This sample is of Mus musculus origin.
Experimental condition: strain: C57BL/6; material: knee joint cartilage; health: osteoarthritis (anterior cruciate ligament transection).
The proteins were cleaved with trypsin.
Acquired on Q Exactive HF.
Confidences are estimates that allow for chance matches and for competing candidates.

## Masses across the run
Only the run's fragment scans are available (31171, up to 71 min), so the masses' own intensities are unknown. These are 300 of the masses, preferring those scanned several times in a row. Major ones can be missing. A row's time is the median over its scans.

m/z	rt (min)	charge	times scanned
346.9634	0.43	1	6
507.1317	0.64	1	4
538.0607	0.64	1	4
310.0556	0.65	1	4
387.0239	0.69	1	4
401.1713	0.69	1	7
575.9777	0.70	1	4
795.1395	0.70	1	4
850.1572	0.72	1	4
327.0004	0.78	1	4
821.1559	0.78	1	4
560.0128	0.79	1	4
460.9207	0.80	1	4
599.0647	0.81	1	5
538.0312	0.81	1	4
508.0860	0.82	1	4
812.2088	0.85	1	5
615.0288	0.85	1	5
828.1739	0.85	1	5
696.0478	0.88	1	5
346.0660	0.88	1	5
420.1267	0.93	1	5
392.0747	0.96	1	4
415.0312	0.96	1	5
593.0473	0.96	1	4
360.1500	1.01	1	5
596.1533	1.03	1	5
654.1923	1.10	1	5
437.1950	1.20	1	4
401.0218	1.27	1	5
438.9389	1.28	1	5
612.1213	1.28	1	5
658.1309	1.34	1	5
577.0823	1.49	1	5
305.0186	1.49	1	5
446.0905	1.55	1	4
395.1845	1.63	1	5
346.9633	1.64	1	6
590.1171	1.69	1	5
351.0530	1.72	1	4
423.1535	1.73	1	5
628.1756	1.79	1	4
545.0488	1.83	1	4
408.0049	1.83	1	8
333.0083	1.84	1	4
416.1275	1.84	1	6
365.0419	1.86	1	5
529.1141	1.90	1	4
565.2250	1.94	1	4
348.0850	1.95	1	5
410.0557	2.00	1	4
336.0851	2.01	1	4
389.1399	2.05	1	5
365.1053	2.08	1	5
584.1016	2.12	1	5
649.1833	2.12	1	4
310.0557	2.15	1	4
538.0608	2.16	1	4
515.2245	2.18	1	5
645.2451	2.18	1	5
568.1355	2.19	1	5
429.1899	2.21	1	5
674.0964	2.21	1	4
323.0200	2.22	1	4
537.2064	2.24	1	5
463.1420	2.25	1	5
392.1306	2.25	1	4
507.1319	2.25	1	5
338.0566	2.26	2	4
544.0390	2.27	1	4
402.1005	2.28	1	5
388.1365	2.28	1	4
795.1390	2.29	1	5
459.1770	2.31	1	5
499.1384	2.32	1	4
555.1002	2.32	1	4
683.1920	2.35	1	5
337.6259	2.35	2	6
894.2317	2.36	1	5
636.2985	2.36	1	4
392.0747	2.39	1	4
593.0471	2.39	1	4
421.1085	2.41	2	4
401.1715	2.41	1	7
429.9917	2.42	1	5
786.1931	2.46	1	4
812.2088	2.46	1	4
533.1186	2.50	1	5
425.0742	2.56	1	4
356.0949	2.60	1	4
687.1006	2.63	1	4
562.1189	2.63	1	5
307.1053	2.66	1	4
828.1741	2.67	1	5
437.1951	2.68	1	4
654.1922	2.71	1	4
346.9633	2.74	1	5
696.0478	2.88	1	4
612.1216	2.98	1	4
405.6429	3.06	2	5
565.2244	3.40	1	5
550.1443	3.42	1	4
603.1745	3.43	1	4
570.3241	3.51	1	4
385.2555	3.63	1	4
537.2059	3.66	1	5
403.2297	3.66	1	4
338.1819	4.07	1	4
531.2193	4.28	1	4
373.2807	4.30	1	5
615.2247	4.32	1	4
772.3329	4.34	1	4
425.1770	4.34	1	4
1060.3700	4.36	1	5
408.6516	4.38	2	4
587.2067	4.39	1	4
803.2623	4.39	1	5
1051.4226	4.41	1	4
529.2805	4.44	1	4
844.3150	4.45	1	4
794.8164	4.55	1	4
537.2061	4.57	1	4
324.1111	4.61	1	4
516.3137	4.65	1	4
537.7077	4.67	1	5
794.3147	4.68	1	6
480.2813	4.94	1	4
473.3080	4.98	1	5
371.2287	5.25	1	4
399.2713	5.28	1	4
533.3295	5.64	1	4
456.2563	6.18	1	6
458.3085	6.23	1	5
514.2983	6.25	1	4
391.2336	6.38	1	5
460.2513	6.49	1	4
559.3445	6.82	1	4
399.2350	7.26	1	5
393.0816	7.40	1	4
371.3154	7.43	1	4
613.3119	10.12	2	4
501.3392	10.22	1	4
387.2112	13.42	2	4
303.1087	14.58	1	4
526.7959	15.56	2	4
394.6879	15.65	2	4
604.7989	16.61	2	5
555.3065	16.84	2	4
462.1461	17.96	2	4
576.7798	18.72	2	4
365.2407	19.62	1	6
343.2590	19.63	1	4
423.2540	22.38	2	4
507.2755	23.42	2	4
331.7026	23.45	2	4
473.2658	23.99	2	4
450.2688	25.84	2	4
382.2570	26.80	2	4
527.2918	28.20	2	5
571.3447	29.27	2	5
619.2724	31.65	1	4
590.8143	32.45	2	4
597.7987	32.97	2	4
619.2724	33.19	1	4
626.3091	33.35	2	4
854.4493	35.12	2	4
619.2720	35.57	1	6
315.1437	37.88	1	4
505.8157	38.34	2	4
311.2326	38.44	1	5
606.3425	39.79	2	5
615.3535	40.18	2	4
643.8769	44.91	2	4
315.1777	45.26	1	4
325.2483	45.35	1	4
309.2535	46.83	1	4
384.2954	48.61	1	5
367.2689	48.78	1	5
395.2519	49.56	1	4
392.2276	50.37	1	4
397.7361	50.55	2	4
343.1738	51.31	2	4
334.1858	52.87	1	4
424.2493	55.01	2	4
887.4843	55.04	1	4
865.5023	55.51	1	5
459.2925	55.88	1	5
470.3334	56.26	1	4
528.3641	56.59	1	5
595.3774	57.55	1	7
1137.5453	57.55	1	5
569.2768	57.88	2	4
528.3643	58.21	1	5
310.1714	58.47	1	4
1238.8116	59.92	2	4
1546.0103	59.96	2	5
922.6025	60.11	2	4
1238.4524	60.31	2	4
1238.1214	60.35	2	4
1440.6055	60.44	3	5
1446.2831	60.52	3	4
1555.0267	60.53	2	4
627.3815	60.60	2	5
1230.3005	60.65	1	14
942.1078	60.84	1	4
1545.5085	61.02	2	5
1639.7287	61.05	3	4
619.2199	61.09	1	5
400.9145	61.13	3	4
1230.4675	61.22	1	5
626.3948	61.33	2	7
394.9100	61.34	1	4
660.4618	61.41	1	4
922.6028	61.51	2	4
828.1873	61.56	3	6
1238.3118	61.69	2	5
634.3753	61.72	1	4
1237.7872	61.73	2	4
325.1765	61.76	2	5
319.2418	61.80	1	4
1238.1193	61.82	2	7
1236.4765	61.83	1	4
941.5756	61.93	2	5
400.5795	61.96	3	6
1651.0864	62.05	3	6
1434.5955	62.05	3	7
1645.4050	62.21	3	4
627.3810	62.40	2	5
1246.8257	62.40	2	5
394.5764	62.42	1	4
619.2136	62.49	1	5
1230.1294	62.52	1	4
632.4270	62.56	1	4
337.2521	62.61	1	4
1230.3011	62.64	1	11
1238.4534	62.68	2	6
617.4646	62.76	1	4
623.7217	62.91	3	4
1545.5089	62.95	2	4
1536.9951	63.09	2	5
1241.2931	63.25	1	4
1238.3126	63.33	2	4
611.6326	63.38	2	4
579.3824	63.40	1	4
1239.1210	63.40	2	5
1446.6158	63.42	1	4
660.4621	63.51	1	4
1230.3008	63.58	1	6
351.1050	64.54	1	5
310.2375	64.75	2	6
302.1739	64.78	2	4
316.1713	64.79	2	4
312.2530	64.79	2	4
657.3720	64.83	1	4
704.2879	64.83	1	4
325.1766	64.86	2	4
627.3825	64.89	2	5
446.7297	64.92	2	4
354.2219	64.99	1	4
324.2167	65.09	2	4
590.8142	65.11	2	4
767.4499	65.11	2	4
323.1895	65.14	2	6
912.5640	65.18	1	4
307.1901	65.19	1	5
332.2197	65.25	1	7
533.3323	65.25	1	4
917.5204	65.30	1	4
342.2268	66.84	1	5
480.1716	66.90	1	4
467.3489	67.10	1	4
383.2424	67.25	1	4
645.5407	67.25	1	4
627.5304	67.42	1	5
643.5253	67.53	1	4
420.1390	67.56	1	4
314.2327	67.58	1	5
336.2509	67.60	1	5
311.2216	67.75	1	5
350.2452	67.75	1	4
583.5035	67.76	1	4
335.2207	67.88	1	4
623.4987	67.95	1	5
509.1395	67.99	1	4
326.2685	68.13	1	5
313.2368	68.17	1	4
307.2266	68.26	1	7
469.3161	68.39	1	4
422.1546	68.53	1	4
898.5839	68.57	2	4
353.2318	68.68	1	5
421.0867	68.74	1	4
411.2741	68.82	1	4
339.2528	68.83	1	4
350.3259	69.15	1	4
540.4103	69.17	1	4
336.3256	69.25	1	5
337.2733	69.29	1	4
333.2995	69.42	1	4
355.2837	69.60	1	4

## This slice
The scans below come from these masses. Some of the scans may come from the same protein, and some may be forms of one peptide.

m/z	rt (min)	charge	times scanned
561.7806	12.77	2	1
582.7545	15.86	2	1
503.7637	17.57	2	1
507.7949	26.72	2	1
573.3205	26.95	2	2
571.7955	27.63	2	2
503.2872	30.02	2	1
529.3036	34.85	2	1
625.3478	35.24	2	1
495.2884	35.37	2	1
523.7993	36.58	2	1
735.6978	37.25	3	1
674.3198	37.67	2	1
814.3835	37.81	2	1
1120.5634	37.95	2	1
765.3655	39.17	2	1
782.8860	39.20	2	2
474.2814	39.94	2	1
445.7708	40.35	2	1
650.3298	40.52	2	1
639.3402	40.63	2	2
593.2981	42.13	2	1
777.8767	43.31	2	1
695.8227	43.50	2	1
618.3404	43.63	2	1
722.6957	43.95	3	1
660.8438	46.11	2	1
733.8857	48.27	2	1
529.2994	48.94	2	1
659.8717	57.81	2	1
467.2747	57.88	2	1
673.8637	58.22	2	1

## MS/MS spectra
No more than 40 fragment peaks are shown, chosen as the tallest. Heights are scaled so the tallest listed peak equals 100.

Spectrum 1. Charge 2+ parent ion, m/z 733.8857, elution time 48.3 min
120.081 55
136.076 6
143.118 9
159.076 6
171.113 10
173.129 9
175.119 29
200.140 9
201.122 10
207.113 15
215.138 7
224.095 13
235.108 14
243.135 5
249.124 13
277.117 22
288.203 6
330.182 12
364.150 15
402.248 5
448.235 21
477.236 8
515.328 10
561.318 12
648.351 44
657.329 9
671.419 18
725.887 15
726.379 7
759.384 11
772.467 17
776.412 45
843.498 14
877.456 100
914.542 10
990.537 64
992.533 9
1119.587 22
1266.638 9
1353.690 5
Candidate peptides:
* ISFELTQSIC(cam)LR, high, 99%
Protein: Collagen alpha-1(XII) chain (Col12a1, Q60847)
Peak labels: 877.456 y7, 990.537 y8, 120.081 imm F, 776.412 y6, 648.351 y5, 175.119 y1, 277.117 FE internal, 1119.587 y9, 448.235 y3, 364.150 SFE internal, 207.113 SF-28 internal, 235.108 SF internal, 249.124 FE-28 internal, 561.318 y4, 330.182 b3-18, 759.384 y6-17, 201.122 b2, 173.129 a2, 1266.638 y10, 477.236 b4, 215.138 LT internal, 288.203 y2, 243.135 EL internal, 1353.690 y11

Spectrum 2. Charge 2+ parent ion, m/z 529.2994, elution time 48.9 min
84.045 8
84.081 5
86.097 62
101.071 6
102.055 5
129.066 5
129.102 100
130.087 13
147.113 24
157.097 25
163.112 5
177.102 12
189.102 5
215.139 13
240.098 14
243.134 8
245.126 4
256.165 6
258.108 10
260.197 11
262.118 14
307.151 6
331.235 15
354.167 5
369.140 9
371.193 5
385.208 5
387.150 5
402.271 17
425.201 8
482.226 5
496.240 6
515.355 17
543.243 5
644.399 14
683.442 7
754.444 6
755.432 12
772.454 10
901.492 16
Candidate peptides:
* (carb)-IEQELAAIK, fairly high, 90%
Protein: Collagen alpha-1(XII) chain (Col12a1, Q60847)
Peak labels: 129.102 a1, 86.097 imm L/I, 157.097 b1, 147.113 y1, 402.271 y4, 515.355 y5, 901.492 y8, 331.235 y3, 644.399 y6, 240.098 EQ-18 internal, 215.139 EL-28 internal, 130.087 y1-17, 755.432 y7-17, 260.197 y2, 772.454 y7, 258.108 EQ internal, 369.140 EQE-18 internal, 84.045 imm E-18, 243.134 EL internal, 754.444 y7-18, 256.165 LAA internal, 101.071 imm Q, 84.081 imm K-17, 371.193 QEL internal, 385.208 ELAA internal, 387.150 EQE internal, 543.243 b4, 102.055 imm E

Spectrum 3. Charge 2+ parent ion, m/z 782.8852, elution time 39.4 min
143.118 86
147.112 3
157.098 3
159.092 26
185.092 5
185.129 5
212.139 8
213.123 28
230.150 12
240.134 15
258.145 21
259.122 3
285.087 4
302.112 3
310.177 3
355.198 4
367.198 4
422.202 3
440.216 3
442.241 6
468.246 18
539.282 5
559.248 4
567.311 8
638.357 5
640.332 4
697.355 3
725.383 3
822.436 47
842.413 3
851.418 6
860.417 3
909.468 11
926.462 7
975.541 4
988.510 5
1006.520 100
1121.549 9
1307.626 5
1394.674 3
Candidate peptides:
* (cam)-LSWDPSPSAVTGYK, medium, 75%
* another sequence or form, very low, 25%
Protein: Collagen alpha-1(XII) chain (Col12a1, Q60847), if the peptide is right
Peak labels: 1006.520 y10, 143.118 a1, 822.436 y8, 159.092 imm W, 258.145 b2, 468.246 y4, 240.134 b2-18, 230.150 a2, 909.468 y9, 1121.549 y11, 567.311 y5, 539.282 PSPSAV internal, 185.092 PS internal, 638.357 y6, 988.510 y10-18, 1307.626 y12, 355.198 PSAV internal, 559.248 b4, 367.198 y3, 440.216 PSPSA internal, 157.098 PS-28 internal, 725.383 y7, 147.112 y1, 302.112 WD internal, 310.177 y2

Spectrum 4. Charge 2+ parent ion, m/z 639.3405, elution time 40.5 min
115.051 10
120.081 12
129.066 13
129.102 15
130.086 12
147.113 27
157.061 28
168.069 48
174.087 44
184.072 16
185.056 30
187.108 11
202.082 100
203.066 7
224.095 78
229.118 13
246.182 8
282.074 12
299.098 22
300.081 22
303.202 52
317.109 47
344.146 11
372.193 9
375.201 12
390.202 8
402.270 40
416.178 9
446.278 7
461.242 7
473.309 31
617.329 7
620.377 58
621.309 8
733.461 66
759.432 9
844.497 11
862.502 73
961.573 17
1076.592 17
Candidate peptides:
* NSDVEIFAVGVK, high, 99%
Protein: Collagen alpha-1(XII) chain (Col12a1, Q60847)
Peak labels: 202.082 b2, 862.502 y8, 733.461 y7, 620.377 y6, 303.202 y3, 317.109 b3, 174.087 a2, 402.270 y4, 473.309 y5, 185.056 b2-17, 147.113 y1, 300.081 b3-17, 299.098 b3-18, 1076.592 y10, 961.573 y9, 184.072 b2-18, 129.102 y1-18, 229.118 VE internal, 120.081 imm F, 130.086 y1-17, 375.201 FAVG internal, 844.497 y8-18, 344.146 DVE internal, 372.193 EIF-18 internal, 416.178 b4, 390.202 EIF internal, 246.182 y2, 461.242 EIFA internal, 203.066 SD internal

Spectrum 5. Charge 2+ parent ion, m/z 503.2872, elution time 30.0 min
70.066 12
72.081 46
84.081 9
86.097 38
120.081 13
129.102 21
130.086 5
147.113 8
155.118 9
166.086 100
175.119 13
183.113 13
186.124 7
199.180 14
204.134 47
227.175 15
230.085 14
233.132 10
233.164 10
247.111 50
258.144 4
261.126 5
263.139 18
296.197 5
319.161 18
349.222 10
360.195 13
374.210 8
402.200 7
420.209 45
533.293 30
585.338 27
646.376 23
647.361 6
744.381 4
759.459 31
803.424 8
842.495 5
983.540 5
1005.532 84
Candidate peptides:
* VM(ox)ILITDGK, high, 99%
Protein: Collagen alpha-1(XII) chain (Col12a1, Q60847)
Peak labels: 247.111 b2, 204.134 y2, 72.081 imm V, 420.209 y4, 86.097 imm L/I, 759.459 y7, 533.293 y5, 646.376 y6, 129.102 y1-18, 319.161 y3, 227.175 IL internal, 199.180 IL-28 internal, 183.113 b2-64, 360.195 b3, 233.132 M(ox)I-28 internal, 84.081 imm K-17, 374.210 M(ox)IL internal, 147.113 y1, 186.124 y2-18, 402.200 y4-18, 296.197 b3-64, 130.086 y1-17, 842.495 y8-64, 261.126 M(ox)I internal, 258.144 y5-18(2+)

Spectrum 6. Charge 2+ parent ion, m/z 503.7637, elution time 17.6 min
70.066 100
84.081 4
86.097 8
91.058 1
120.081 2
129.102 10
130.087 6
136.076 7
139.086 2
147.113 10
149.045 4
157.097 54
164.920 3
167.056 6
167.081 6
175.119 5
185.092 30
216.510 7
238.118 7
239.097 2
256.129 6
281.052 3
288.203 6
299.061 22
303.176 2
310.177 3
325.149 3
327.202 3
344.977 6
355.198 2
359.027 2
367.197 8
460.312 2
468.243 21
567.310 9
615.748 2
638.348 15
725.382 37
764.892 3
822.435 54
Candidate peptides:
* PSPSAVTGYK, high, 99%
Protein: Collagen alpha-1(XII) chain (Col12a1, Q60847)
Peak labels: 70.066 imm P, 822.435 y8, 157.097 a2, 725.382 y7, 185.092 b2, 468.243 y4, 638.348 y6, 129.102 y1-18, 147.113 y1, 567.310 y5, 367.197 y3, 238.118 PSA-18 internal, 136.076 imm Y, 256.129 PSA internal, 130.087 y1-17, 167.081 b2-18, 84.081 imm K-17, 310.177 y2, 355.198 PSAV internal

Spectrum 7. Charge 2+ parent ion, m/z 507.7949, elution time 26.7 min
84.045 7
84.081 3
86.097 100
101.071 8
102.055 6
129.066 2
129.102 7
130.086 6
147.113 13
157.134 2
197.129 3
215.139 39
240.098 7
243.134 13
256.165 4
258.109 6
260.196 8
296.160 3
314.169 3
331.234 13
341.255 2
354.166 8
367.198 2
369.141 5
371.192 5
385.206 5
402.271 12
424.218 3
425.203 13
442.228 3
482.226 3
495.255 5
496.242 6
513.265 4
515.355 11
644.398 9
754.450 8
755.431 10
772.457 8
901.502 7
Against scan 2, the neutral mass is about 43.01 Da lighter. Recurring here: that scan's y1, y2, y3, y4, y5, y6, y7 and y8.
Candidate peptides:
* IEQELAAIK, high, 99%
Protein: Collagen alpha-1(XII) chain (Col12a1, Q60847)
Peak labels: 86.097 imm L/I, 215.139 a2, 243.134 b2, 147.113 y1, 331.234 y3, 402.271 y4, 515.355 y5, 755.431 y7-17, 644.398 y6, 354.166 b3-17, 101.071 imm Q, 772.457 y7, 754.450 y7-18, 260.196 y2, 240.098 EQ-18 internal, 129.102 y1-18, 84.045 imm E-18, 901.502 y8, 258.109 EQ internal, 130.086 y1-17, 102.055 imm E, 385.206 ELAA internal, 371.192 b3, 256.165 LAA internal, 84.081 imm K-17, 314.169 ELA internal, 442.228 QELA internal, 482.226 b4-18, 296.160 ELA-18 internal

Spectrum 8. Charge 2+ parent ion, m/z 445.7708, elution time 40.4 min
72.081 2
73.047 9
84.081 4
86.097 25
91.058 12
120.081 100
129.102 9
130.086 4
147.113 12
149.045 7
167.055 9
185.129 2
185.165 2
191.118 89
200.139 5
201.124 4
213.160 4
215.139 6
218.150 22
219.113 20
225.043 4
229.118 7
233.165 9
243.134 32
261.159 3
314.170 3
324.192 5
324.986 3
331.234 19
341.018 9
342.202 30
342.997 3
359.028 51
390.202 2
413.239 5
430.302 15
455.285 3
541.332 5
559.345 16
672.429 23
Candidate peptides:
* AFLEVLAK, high, 99%
Protein: Collagen alpha-1(XII) chain (Col12a1, Q60847)
Peak labels: 120.081 imm F, 191.118 a2, 243.134 LE internal, 342.202 LEV internal, 86.097 imm L/I, 672.429 y6, 218.150 y2, 219.113 b2, 331.234 y3, 559.345 y5, 430.302 y4, 147.113 y1, 129.102 y1-18, 233.165 FL-28 internal, 229.118 EV internal, 215.139 LE-28 internal, 324.192 LEV-18 internal, 200.139 y2-18, 541.332 y5-18, 413.239 EVLA internal, 84.081 imm K-17, 130.086 y1-17, 201.124 y2-17, 213.160 VL internal, 455.285 LEVL internal, 261.159 FL internal, 185.165 VL-28 internal, 185.129 LA internal, 390.202 FLE internal, 72.081 imm V

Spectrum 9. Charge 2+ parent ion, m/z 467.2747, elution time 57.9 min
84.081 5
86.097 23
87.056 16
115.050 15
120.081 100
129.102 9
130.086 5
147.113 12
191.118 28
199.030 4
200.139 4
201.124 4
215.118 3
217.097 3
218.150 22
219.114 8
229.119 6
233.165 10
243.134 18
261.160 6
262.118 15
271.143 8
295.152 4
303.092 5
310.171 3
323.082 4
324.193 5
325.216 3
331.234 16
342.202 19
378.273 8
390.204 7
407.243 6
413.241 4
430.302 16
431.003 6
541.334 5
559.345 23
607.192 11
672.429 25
Against scan 8, the neutral mass is about 43.01 Da heavier. Recurring here: scan 8's y1, y2, y3, y4, y5 and y6. Shifted by that mass: scan 8's b2 to 262.118.
Candidate peptides:
* (carb)-AFLEVLAK, fairly high, 85%
* another sequence or form, very low, 15%
Protein: Collagen alpha-1(XII) chain (Col12a1, Q60847)
Peak labels: 120.081 imm F, 672.429 y6, 86.097 imm L/I, 559.345 y5, 218.150 y2, 342.202 LEV internal, 243.134 LE internal, 331.234 y3, 430.302 y4, 87.056 a1, 115.050 b1, 262.118 b2, 147.113 y1, 233.165 FL-28 internal, 129.102 y1-18, 390.204 FLE internal, 261.160 FL internal, 229.119 EV internal, 324.193 LEV-18 internal, 130.086 y1-17, 541.334 y5-18, 84.081 imm K-17, 201.124 y2-17, 413.241 EVLA internal, 200.139 y2-18

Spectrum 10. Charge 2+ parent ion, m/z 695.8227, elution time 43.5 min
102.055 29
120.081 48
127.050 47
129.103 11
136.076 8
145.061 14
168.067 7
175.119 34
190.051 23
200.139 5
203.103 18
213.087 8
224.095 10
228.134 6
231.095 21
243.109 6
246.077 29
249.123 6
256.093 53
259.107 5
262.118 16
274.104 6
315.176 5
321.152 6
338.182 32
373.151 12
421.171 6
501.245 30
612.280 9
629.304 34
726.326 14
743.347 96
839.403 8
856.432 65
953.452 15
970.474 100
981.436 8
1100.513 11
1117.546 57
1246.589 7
Candidate peptides:
* (carb)-TEFNLNQYYR, fairly high, 90%
Protein: Collagen alpha-1(XII) chain (Col12a1, Q60847)
Peak labels: 970.474 y7, 743.347 y5, 856.432 y6, 1117.546 y8, 256.093 b2-18, 120.081 imm F, 175.119 y1, 629.304 y4, 338.182 y2, 501.245 y3, 102.055 imm E, 262.118 FN internal, 953.452 y7-17, 726.326 y5-17, 145.061 b1, 1100.513 y8-17, 612.280 y4-17, 136.076 imm Y, 839.403 y6-17, 1246.589 y9, 421.171 b3, 243.109 NQ internal, 321.152 y2-17, 228.134 NL internal, 274.104 b2, 200.139 NL-28 internal

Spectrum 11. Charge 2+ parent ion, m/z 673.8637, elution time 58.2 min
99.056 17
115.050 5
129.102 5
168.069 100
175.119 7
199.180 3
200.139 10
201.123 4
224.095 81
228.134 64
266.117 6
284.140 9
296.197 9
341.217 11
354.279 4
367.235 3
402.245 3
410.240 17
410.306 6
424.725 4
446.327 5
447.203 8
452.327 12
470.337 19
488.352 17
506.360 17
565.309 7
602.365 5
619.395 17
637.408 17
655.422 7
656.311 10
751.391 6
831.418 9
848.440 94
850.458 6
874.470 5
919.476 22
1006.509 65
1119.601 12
Candidate peptides:
* (carb)-ALLSAPWYLNR, fairly high, 85%
* another sequence or form, very low, 15%
Protein: Beta-hexosaminidase subunit alpha (Hexa, P29416)
Peak labels: 848.440 y6, 1006.509 y8, 228.134 b2, 919.476 y7, 410.240 b4-18, 1119.601 y9, 341.217 b3, 200.139 a2, 831.418 y6-17, 284.140 PW internal, 447.203 PWY internal, 565.309 y4, 175.119 y1, 751.391 y5, 115.050 b1, 424.725 y6(2+), 201.123 LS internal, 402.245 y3

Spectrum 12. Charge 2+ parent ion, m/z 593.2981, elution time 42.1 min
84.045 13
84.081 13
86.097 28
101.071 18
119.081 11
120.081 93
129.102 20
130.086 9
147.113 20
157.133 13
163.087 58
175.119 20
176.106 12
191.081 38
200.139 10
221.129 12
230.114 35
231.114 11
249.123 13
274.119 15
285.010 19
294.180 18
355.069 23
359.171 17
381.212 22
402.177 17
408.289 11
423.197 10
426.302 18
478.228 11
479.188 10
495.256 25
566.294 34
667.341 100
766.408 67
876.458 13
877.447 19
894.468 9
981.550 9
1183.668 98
Candidate peptides:
* (carb)-FTQVTANSFK, fairly high, 90%
Protein: Collagen alpha-1(XII) chain (Col12a1, Q60847)
Peak labels: 667.341 y6, 120.081 imm F, 766.408 y7, 163.087 a1, 191.081 b1, 230.114 TQ internal, 566.294 y5, 495.256 y4, 381.212 y3, 147.113 y1, 129.102 y1-18, 877.447 y8-17, 294.180 y2, 101.071 imm Q, 402.177 b3-18, 274.119 b2-18, 84.045 imm Q-17, 876.458 y8-18, 84.081 imm K-17, 478.228 y4-17, 894.468 y8, 130.086 y1-17

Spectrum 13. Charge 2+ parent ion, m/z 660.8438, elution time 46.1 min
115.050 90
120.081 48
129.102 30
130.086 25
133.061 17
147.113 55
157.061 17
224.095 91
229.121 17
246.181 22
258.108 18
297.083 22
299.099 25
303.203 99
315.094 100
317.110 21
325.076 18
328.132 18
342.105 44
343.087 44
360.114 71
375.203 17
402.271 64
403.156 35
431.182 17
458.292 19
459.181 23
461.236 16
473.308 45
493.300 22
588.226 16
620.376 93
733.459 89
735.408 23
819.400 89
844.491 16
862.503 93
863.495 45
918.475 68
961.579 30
Compared with scan 4, this peptide measures about 43.01 Da heavier. The peaks in common include that scan's y2, y3, y4, y5, y6, y7, y8 and y9. Shifted by that mass: scan 4's b3 to 360.114, b4 to 459.181.
Candidate peptides:
* (carb)-NSDVEIFAVGVK, fairly high, 90%
Protein: Collagen alpha-1(XII) chain (Col12a1, Q60847)
Peak labels: 303.203 y3, 620.376 y6, 862.503 y8, 733.459 y7, 360.114 b3, 402.271 y4, 147.113 y1, 120.081 imm F, 473.308 y5, 342.105 b3-18, 343.087 b3-17, 129.102 y1-18, 961.579 y9, 130.086 y1-17, 459.181 b4, 246.181 y2, 375.203 FAVG internal, 844.491 y8-18, 588.226 b5, 461.236 EIFA internal

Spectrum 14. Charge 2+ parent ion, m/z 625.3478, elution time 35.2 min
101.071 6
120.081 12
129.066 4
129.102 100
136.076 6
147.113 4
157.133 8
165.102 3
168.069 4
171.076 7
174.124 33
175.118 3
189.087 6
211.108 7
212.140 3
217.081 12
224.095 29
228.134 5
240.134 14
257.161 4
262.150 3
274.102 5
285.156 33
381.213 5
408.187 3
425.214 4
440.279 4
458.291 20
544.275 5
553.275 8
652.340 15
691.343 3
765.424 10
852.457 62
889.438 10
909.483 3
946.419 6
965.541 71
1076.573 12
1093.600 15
Candidate peptides:
* (cam)-VQISLVQYSR, fairly high, 85%
* another sequence or form, very low, 15%
Protein: Collagen alpha-1(XII) chain (Col12a1, Q60847)
Peak labels: 129.102 a1, 965.541 y8, 852.457 y7, 285.156 b2, 652.340 y5, 1093.600 y9, 1076.573 y9-17, 765.424 y6, 553.275 y4, 101.071 imm Q, 136.076 imm Y, 228.134 VQ internal, 381.213 b3-17, 425.214 y3, 257.161 a2, 175.118 y1, 262.150 y2, 408.187 y3-17

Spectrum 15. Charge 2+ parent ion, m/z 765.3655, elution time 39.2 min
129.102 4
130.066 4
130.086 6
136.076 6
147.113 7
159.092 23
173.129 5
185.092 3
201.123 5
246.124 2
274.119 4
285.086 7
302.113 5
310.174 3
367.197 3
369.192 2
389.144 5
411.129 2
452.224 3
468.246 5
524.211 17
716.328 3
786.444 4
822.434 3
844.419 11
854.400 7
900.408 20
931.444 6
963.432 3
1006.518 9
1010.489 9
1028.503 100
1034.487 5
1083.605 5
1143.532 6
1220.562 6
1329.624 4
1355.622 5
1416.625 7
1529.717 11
Relative to scan 6, the neutral mass is about 523.20 Da heavier. The peaks in common include that scan's y1, y2, y3, y4 and y8.
Candidate peptides:
* LSWDPSPSAVTGYK plus a sodium ion in place of a proton (+21.982 Da), site not determined, fairly high, 90%
Protein: Collagen alpha-1(XII) chain (Col12a1, Q60847)
Peak labels: 159.092 imm W, 524.211 b4, 1529.717 precursor, 1006.518 y10, 147.113 y1, 1143.532 y11, 136.076 imm Y, 130.086 y1-17, 1220.562 b12, 173.129 a2, 201.123 b2, 468.246 y4, 129.102 y1-18, 310.174 y2, 367.197 y3, 822.434 y8, 369.192 b3-18, 411.129 SWD(na) internal

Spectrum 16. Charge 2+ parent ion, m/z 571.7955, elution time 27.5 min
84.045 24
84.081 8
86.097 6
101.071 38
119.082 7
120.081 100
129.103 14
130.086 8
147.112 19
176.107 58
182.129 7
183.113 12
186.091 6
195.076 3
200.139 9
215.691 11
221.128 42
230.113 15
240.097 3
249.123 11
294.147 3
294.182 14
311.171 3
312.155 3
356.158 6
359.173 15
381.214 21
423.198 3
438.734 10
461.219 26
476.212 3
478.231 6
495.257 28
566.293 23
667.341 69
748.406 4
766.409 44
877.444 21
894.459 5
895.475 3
Against scan 12, this peptide measures about 43.01 Da lighter. The peaks in common include that scan's y1, y2, y3, y4, y5, y6 and y7.
Candidate peptides:
* FTQVTANSFK, high, 99%
Protein: Collagen alpha-1(XII) chain (Col12a1, Q60847)
Peak labels: 120.081 imm F, 667.341 y6, 766.409 y7, 221.128 a2, 101.071 imm Q, 495.257 y4, 84.045 imm Q-17, 566.293 y5, 877.444 y8-17, 381.214 y3, 147.112 y1, 359.173 b3-18, 230.113 TQ internal, 129.103 y1-18, 294.182 y2, 249.123 b2, 438.734 y8-18(2+), 84.081 imm K-17, 130.086 y1-17, 478.231 y4-17, 748.406 y7-18

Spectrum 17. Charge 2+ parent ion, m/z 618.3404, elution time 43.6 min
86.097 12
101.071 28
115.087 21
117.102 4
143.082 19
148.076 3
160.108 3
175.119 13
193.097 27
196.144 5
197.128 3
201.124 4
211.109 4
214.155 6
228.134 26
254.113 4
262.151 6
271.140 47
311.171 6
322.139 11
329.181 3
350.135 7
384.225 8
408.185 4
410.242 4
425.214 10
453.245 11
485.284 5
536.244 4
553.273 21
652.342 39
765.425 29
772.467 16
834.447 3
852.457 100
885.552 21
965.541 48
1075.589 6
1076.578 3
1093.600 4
Relative to scan 14, this peptide measures about 14.01 Da lighter. Shared peaks include that scan's y2, y3, y4, y5, y6, y7, y8 and y9. Shifted by that mass: that scan's b2 to 271.140.
Candidate peptides:
* (carb)-VQISLVQYSR, fairly high, 85%
* another sequence or form, very low, 15%
Protein: Collagen alpha-1(XII) chain (Col12a1, Q60847)
Peak labels: 852.457 y7, 965.541 y8, 271.140 b2, 652.342 y5, 765.425 y6, 101.071 imm Q, 228.134 VQ internal, 553.273 y4, 115.087 a1, 143.082 b1, 175.119 y1, 86.097 imm L/I, 453.245 b4-18, 425.214 y3, 384.225 b3, 262.151 y2, 1075.589 y9-18, 311.171 QIS-18 internal, 201.124 IS internal, 536.244 y4-17, 254.113 b2-17, 408.185 y3-17, 1093.600 y9, 1076.578 y9-17, 834.447 y7-18, 329.181 QIS internal

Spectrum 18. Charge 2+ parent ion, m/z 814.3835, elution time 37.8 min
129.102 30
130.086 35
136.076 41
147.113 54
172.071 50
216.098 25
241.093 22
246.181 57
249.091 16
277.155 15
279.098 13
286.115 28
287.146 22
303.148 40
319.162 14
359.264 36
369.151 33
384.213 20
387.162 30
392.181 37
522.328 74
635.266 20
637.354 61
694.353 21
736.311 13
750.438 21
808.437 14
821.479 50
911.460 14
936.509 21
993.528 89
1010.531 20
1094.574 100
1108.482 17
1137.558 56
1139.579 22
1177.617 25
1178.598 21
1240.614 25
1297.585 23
Candidate peptides:
* (cam)-GGNTM(ox)TGDAIDYLVK, medium, 70%
* another sequence or form, very low, 30%
Protein: Collagen alpha-1(XII) chain (Col12a1, Q60847), if the peptide is right
Peak labels: 1094.574 y10, 993.528 y9, 522.328 y4, 637.354 y5, 246.181 y2, 147.113 y1, 172.071 b2, 821.479 y7, 136.076 imm Y, 392.181 IDY internal, 359.264 y3, 130.086 y1-17, 369.151 b4-18, 129.102 y1-18, 387.162 b4, 286.115 b3, 216.098 NT internal, 936.509 y8, 750.438 y6, 249.091 TM(ox) internal, 277.155 YL internal, 279.098 DY internal

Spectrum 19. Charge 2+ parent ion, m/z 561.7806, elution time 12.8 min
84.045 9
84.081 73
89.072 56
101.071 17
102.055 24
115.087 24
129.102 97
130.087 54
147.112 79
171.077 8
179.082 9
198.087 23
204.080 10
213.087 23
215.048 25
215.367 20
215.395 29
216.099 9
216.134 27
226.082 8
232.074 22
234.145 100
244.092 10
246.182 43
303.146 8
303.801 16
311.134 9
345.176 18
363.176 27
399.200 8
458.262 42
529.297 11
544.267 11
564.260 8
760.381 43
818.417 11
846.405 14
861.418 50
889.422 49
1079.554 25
Candidate peptides:
* (carb)-YRPVSGGESK, fairly high, 90%
Protein: Collagen alpha-1(XII) chain (Col12a1, Q60847)
Peak labels: 234.145 y2, 129.102 y1-18, 147.112 y1, 84.081 imm K-17, 130.087 y1-17, 861.418 a8, 889.422 b8, 760.381 b7, 216.134 y2-18, 363.176 b2, 102.055 imm E, 345.176 y3-18, 244.092 GGE internal, 84.045 imm E-18, 179.082 a1, 564.260 y6, 226.082 GGE-18 internal

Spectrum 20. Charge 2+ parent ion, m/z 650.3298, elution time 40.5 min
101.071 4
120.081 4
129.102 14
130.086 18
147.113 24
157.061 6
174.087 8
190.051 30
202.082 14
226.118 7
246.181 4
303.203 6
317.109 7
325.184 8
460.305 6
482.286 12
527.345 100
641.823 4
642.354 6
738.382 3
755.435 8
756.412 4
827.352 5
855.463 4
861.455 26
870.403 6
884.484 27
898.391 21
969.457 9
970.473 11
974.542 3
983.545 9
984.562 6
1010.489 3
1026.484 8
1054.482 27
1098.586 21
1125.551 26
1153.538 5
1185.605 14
Candidate peptides: no reliable match

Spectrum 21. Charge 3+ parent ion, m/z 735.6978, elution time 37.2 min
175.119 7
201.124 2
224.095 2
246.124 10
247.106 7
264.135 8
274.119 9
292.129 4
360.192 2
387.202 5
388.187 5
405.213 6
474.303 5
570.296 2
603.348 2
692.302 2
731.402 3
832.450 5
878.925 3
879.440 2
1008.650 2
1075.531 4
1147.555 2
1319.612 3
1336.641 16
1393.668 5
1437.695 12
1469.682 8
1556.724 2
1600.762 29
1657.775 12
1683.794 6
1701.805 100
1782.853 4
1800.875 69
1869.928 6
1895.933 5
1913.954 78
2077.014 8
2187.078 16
Candidate peptides:
* QYLVTYTPAAGGETQEVTVR with a sodium ion in place of a proton (+21.982 Da) (unlocalised), fairly high, 90%
Protein: Collagen alpha-1(XII) chain (Col12a1, Q60847)
Peak labels: 1701.805 y16, 1913.954 y18, 1800.875 y17, 1600.762 y15, 1336.641 y13, 1437.695 y14, 274.119 b2-18, 264.135 a2, 2077.014 y19, 175.119 y1, 405.213 b3, 1683.794 y16-18, 388.187 b3-17, 1895.933 y18-18, 387.202 b3-18, 474.303 y4, 832.450 y7, 292.129 b2, 1782.853 y17-18, 1319.612 y13-17, 731.402 y6, 603.348 y5, 201.124 VT internal

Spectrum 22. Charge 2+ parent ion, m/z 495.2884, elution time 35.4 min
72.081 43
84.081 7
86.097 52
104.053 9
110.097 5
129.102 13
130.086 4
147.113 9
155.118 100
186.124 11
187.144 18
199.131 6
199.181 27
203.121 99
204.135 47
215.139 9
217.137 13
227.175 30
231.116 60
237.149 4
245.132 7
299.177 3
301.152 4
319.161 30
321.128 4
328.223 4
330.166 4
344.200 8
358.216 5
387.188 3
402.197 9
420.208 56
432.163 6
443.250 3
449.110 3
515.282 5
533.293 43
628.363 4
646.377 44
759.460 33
Compared with scan 5, the neutral mass is about 16.00 Da lighter. Shared peaks include scan 5's y1, y2, y3, y4, y5, y6 and y7. Shifted by that mass: scan 5's b2 to 231.116, b3 to 344.200.
Candidate peptides:
* VMILITDGK, high, 99%
Protein: Collagen alpha-1(XII) chain (Col12a1, Q60847)
Peak labels: 203.121 a2, 231.116 b2, 420.208 y4, 86.097 imm L/I, 204.135 y2, 646.377 y6, 72.081 imm V, 533.293 y5, 759.460 y7, 319.161 y3, 227.175 IL internal, 199.181 IL-28 internal, 187.144 IT-28 internal, 129.102 y1-18, 217.137 MI-28 internal, 186.124 y2-18, 215.139 IT internal, 147.113 y1, 104.053 imm M, 402.197 y4-18, 344.200 b3, 245.132 MI internal, 84.081 imm K-17, 358.216 MIL internal, 515.282 y5-18, 628.363 y6-18, 130.086 y1-17, 301.152 y3-18, 328.223 LIT internal, 330.166 ITD internal, 387.188 ITDG internal, 443.250 LITD internal

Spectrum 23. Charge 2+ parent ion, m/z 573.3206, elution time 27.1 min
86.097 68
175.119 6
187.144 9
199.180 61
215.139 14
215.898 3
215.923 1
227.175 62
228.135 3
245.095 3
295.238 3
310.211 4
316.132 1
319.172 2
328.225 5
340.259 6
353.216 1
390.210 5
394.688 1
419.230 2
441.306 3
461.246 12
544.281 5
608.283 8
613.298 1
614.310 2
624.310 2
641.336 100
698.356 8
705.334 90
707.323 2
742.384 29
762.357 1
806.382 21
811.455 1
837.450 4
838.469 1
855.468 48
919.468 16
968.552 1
Candidate peptides:
* ILLTPM(ox)AAGSR, high, 99%
Protein: Collagen alpha-1(XII) chain (Col12a1, Q60847)
Peak labels: 641.336 y7-64, 705.334 y7, 86.097 imm L/I, 227.175 b2, 199.180 a2, 855.468 y9-64, 742.384 y8-64, 806.382 y8, 919.468 y9, 215.139 LT internal, 461.246 y5, 187.144 LT-28 internal, 608.283 y6, 175.119 y1, 340.259 b3, 544.281 y6-64, 390.210 y4, 328.225 LLT internal, 310.211 LLT-18 internal, 245.095 PM(ox) internal, 441.306 b4, 319.172 y3, 316.132 PM(ox)A internal, 968.552 y10-64, 394.688 y8-18(2+)

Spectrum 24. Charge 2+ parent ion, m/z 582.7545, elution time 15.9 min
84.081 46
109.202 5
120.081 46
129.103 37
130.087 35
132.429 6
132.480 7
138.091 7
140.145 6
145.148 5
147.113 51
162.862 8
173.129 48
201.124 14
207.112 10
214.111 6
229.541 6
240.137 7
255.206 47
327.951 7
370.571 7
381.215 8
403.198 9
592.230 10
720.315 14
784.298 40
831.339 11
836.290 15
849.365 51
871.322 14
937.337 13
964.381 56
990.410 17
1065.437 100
Candidate peptides:
* VTDETTDSFK with a sodium ion in place of a proton (+21.982 Da); the site is not settled, fairly high, 90%
Protein: Collagen alpha-1(XII) chain (Col12a1, Q60847)
Peak labels: 1065.437 y9, 964.381 y8, 147.113 y1, 849.365 y7, 173.129 a2, 120.081 imm F, 84.081 imm K-17, 784.298 b7, 129.103 y1-18, 130.087 y1-17, 720.315 y6, 201.124 b2, 871.322 b8, 831.339 y7-18, 381.215 y3

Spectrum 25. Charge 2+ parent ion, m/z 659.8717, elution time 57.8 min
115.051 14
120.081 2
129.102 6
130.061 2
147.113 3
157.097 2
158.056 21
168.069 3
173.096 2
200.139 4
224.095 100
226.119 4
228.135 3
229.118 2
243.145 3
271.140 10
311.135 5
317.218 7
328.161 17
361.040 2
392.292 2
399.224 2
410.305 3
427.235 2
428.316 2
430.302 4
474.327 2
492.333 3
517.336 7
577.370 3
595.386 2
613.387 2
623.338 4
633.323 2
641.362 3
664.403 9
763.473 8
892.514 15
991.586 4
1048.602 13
Candidate peptides:
* (carb)-NIGVEVFSLGIK, fairly high, 90%
Protein: Collagen alpha-1(XII) chain (Col12a1, Q60847)
Peak labels: 158.056 b1, 328.161 b3, 892.514 y8, 1048.602 y10, 271.140 b2, 664.403 y6, 763.473 y7, 317.218 y3, 517.336 y5, 129.102 y1-18, 311.135 b3-17, 430.302 y4, 991.586 y9, 147.113 y1, 243.145 a2, 120.081 imm F, 229.118 VE internal, 399.224 IGVE internal, 157.097 GV internal, 130.061 a1

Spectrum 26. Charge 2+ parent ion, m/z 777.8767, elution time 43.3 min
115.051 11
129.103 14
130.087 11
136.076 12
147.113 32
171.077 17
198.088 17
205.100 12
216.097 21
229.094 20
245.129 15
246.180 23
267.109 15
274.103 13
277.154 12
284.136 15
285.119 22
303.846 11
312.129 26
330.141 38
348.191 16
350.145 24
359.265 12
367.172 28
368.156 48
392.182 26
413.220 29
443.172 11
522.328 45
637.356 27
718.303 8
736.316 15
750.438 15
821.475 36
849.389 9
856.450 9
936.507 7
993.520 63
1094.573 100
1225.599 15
Candidate peptides:
* GGNTMTGDAIDYLVK, high, 99%
Protein: Collagen alpha-1(XII) chain (Col12a1, Q60847)
Peak labels: 1094.573 y10, 993.520 y9, 522.328 y4, 330.141 b4, 821.475 y7, 147.113 y1, 637.356 y5, 392.182 IDY internal, 312.129 b4-18, 246.180 y2, 216.097 NT internal, 229.094 b3, 198.088 NT-18 internal, 1225.599 y11, 750.438 y6, 129.103 y1-18, 274.103 TGD internal, 359.265 y3, 136.076 imm Y, 277.154 YL internal, 443.172 b5-18, 115.051 b2, 130.087 y1-17, 936.507 y8

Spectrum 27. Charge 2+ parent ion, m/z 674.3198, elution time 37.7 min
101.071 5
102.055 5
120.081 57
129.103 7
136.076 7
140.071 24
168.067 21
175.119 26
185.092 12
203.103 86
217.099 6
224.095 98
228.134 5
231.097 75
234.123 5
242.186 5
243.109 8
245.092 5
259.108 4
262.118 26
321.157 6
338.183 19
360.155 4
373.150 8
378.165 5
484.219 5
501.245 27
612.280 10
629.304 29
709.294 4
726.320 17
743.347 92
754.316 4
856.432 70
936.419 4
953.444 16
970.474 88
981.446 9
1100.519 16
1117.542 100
Relative to scan 10, this peptide measures about 43.01 Da lighter. The peaks in common include scan 10's y1, y2, y3, y4, y5, y6, y7 and y8. Moved by the same mass: scan 10's b2 to 231.097, b3 to 378.165.
Candidate peptides:
* TEFNLNQYYR, high, 99%
Protein: Collagen alpha-1(XII) chain (Col12a1, Q60847)
Peak labels: 1117.542 y8, 743.347 y5, 970.474 y7, 203.103 a2, 231.097 b2, 856.432 y6, 120.081 imm F, 629.304 y4, 501.245 y3, 175.119 y1, 262.118 FN internal, 338.183 y2, 726.320 y5-17, 1100.519 y8-17, 953.444 y7-17, 612.280 y4-17, 243.109 NQ internal, 136.076 imm Y, 321.157 y2-17, 378.165 b3, 228.134 NL internal, 484.219 y3-17, 101.071 imm Q, 102.055 imm E, 234.123 FN-28 internal, 360.155 b3-18

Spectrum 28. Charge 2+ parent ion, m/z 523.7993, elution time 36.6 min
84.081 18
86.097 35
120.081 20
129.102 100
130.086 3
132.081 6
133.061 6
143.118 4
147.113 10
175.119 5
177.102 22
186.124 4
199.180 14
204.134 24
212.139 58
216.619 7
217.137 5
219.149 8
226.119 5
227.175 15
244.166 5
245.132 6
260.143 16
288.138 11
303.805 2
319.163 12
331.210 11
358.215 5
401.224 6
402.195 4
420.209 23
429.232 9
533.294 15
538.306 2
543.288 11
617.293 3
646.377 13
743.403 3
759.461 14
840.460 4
Relative to scan 22, the neutral mass is about 57.02 Da heavier. Recurring here: that scan's y1, y2, y3, y4, y5, y6 and y7. Moved by the same mass: that scan's b2 to 288.138, b3 to 401.224.
Candidate peptides:
* (cam)-VMILITDGK, medium, 75%
* another sequence or form, very low, 25%
Protein: Collagen alpha-1(XII) chain (Col12a1, Q60847), if the peptide is right
Peak labels: 129.102 a1, 86.097 imm L/I, 204.134 y2, 420.209 y4, 84.081 imm K-17, 260.143 a2, 533.294 y5, 227.175 IL internal, 759.461 y7, 199.180 IL-28 internal, 646.377 y6, 319.163 y3, 288.138 b2, 147.113 y1, 401.224 b3, 245.132 MI internal, 217.137 MI-28 internal, 358.215 MIL internal, 186.124 y2-18, 402.195 y4-18, 130.086 y1-17

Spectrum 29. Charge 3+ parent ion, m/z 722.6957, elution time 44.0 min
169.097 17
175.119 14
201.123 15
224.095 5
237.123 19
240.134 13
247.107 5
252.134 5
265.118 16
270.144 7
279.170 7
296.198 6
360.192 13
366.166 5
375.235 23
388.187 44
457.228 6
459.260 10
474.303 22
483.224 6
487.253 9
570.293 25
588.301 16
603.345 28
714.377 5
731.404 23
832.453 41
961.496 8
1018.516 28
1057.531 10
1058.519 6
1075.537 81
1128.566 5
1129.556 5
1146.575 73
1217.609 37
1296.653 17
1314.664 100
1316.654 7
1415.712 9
Relative to scan 21, the neutral mass is about 39.01 Da lighter. Shared peaks include scan 21's y1, y4, y5, y6 and y7.
Candidate peptides:
* (pyro)-QYLVTYTPAAGGETQEVTVR, high, 99%
Protein: Collagen alpha-1(XII) chain (Col12a1, Q60847)
Peak labels: 1314.664 y13, 1075.537 y10, 1146.575 y11, 388.187 b3, 832.453 y7, 1217.609 y12, 1018.516 y9, 603.345 y5, 570.293 b5-18, 731.404 y6, 375.235 y3, 474.303 y4, 237.123 TY-28 internal, 1296.653 y13-18, 169.097 PA internal, 588.301 b5, 265.118 TY internal, 201.123 VT internal, 175.119 y1, 240.134 PAA internal, 360.192 a3, 459.260 a4, 1057.531 y10-18, 1415.712 y14, 487.253 b4, 961.496 y8, 270.144 TPA internal, 1058.519 y10-17, 247.107 a2, 366.166 TYT internal, 1128.566 y11-18, 252.134 TPA-18 internal, 714.377 y6-17, 1129.556 y11-17

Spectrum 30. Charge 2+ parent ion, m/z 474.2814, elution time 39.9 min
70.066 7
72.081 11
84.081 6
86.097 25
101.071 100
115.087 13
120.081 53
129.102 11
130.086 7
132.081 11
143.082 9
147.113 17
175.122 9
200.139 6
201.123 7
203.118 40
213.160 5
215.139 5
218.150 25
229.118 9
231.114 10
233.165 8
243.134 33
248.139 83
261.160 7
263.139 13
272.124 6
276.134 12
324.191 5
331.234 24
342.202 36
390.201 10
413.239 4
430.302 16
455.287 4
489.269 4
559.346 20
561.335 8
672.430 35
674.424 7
Compared with scan 8, the neutral mass is about 57.02 Da heavier. The peaks in common include scan 8's y1, y2, y3, y4, y5 and y6. Shifted by that mass: that scan's b2 to 276.134.
Candidate peptides:
* (cam)-AFLEVLAK, medium, 70%
* another sequence or form, very low, 30%
Protein: Collagen alpha-1(XII) chain (Col12a1, Q60847), if the peptide is right
Peak labels: 101.071 a1, 248.139 a2, 120.081 imm F, 342.202 LEV internal, 672.430 y6, 243.134 LE internal, 218.150 y2, 86.097 imm L/I, 331.234 y3, 559.346 y5, 147.113 y1, 430.302 y4, 276.134 b2, 129.102 y1-18, 72.081 imm V, 390.201 FLE internal, 229.118 EV internal, 233.165 FL-28 internal, 201.123 y2-17, 261.160 FL internal, 130.086 y1-17, 84.081 imm K-17, 200.139 y2-18, 213.160 VL internal, 215.139 LE-28 internal, 324.191 LEV-18 internal, 455.287 LEVL internal, 413.239 EVLA internal, 489.269 FLEV internal

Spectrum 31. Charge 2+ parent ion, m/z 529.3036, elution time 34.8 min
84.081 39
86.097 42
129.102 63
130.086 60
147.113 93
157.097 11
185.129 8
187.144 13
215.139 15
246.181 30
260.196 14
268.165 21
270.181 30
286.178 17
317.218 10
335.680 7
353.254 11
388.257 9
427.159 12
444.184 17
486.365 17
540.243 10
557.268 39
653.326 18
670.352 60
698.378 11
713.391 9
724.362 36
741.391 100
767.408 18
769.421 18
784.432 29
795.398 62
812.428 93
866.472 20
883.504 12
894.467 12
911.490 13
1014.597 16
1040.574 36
Candidate peptides:
* (carb)-REDLLAAVK, fairly high, 85%
* another sequence or form, very low, 15%
Protein: Collagen alpha-1(XII) chain (Col12a1, Q60847)
Peak labels: 741.391 b6, 147.113 y1, 812.428 b7, 129.102 y1-18, 795.398 b7-17, 670.352 b5, 130.086 y1-17, 86.097 imm L/I, 84.081 imm K-17, 557.268 b4, 724.362 b6-17, 246.181 y2, 784.432 a7, 653.326 b5-17, 444.184 b3, 911.490 b8, 894.467 b8-17, 883.504 a8, 427.159 b3-17, 540.243 b4-17, 317.218 y3, 388.257 y4, 713.391 a6, 185.129 LA internal, 335.680 b5(2+)

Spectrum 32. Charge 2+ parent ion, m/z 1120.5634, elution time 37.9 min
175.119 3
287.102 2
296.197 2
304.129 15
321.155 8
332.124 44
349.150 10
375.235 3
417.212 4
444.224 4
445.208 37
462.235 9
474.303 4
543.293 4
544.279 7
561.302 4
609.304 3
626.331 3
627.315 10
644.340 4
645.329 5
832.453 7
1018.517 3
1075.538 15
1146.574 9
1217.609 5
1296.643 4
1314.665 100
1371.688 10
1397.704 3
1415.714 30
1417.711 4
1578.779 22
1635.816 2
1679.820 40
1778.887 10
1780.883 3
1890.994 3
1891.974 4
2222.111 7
Candidate peptides: unassigned

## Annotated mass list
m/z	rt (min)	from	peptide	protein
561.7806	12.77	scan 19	(carb)-YRPVSGGESK	Col12a1
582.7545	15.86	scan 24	VTDETTDSFK with a sodium ion in place of a proton (+21.982 Da) (unlocalised)	Col12a1
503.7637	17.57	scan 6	PSPSAVTGYK	Col12a1
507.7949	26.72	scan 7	IEQELAAIK	Col12a1
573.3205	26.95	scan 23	ILLTPM(ox)AAGSR	Col12a1
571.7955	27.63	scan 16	FTQVTANSFK	Col12a1
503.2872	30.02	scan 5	VM(ox)ILITDGK	Col12a1
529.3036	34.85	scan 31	(carb)-REDLLAAVK	Col12a1
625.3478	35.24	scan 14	(cam)-VQISLVQYSR	Col12a1
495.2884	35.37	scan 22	VMILITDGK	Col12a1
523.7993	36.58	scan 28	(cam)-VMILITDGK (uncertain)	Col12a1, if the peptide is right
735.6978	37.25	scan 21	QYLVTYTPAAGGETQEVTVR + a sodium ion in place of a proton (+21.982 Da) (site open)	Col12a1
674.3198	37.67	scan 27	TEFNLNQYYR	Col12a1
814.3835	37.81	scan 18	(cam)-GGNTM(ox)TGDAIDYLVK (uncertain)	Col12a1, if the peptide is right
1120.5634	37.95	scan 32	not assigned	-
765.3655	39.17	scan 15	LSWDPSPSAVTGYK, carrying a sodium ion in place of a proton (+21.982 Da) at an undetermined site	Col12a1
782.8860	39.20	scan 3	(cam)-LSWDPSPSAVTGYK (uncertain)	Col12a1, if the peptide is right
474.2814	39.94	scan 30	(cam)-AFLEVLAK (uncertain)	Col12a1, if the peptide is right
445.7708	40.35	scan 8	AFLEVLAK	Col12a1
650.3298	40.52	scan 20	not assigned	-
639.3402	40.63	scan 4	NSDVEIFAVGVK	Col12a1
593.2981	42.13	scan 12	(carb)-FTQVTANSFK	Col12a1
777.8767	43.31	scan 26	GGNTMTGDAIDYLVK	Col12a1
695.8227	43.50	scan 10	(carb)-TEFNLNQYYR	Col12a1
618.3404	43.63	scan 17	(carb)-VQISLVQYSR	Col12a1
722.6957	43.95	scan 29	(pyro)-QYLVTYTPAAGGETQEVTVR	Col12a1
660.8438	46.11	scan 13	(carb)-NSDVEIFAVGVK	Col12a1
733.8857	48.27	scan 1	ISFELTQSIC(cam)LR	Col12a1
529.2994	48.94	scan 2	(carb)-IEQELAAIK	Col12a1
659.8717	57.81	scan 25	(carb)-NIGVEVFSLGIK	Col12a1
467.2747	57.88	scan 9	(carb)-AFLEVLAK	Col12a1
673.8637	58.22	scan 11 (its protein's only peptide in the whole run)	(carb)-ALLSAPWYLNR	Hexa (rests on one peptide)

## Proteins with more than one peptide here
- Scans 1, 2, 4, 5, 6, 7, 8, 9, 10, 12, 13, 14, 15, 16, 17, 19, 21, 22, 23, 24, 25, 26, 27, 29 and 31: 17 peptides of Collagen alpha-1(XII) chain (Col12a1, Q60847). These scans cover residues 190-208, 214-228, 266-277, 352-376, 461-468, 477-486, 544-552, 566-577, 608-628, 640-649, 731-740, 757-766 and 843-862 of its 3120 residues. Scans 3, 18, 28 and 30 may belong here too.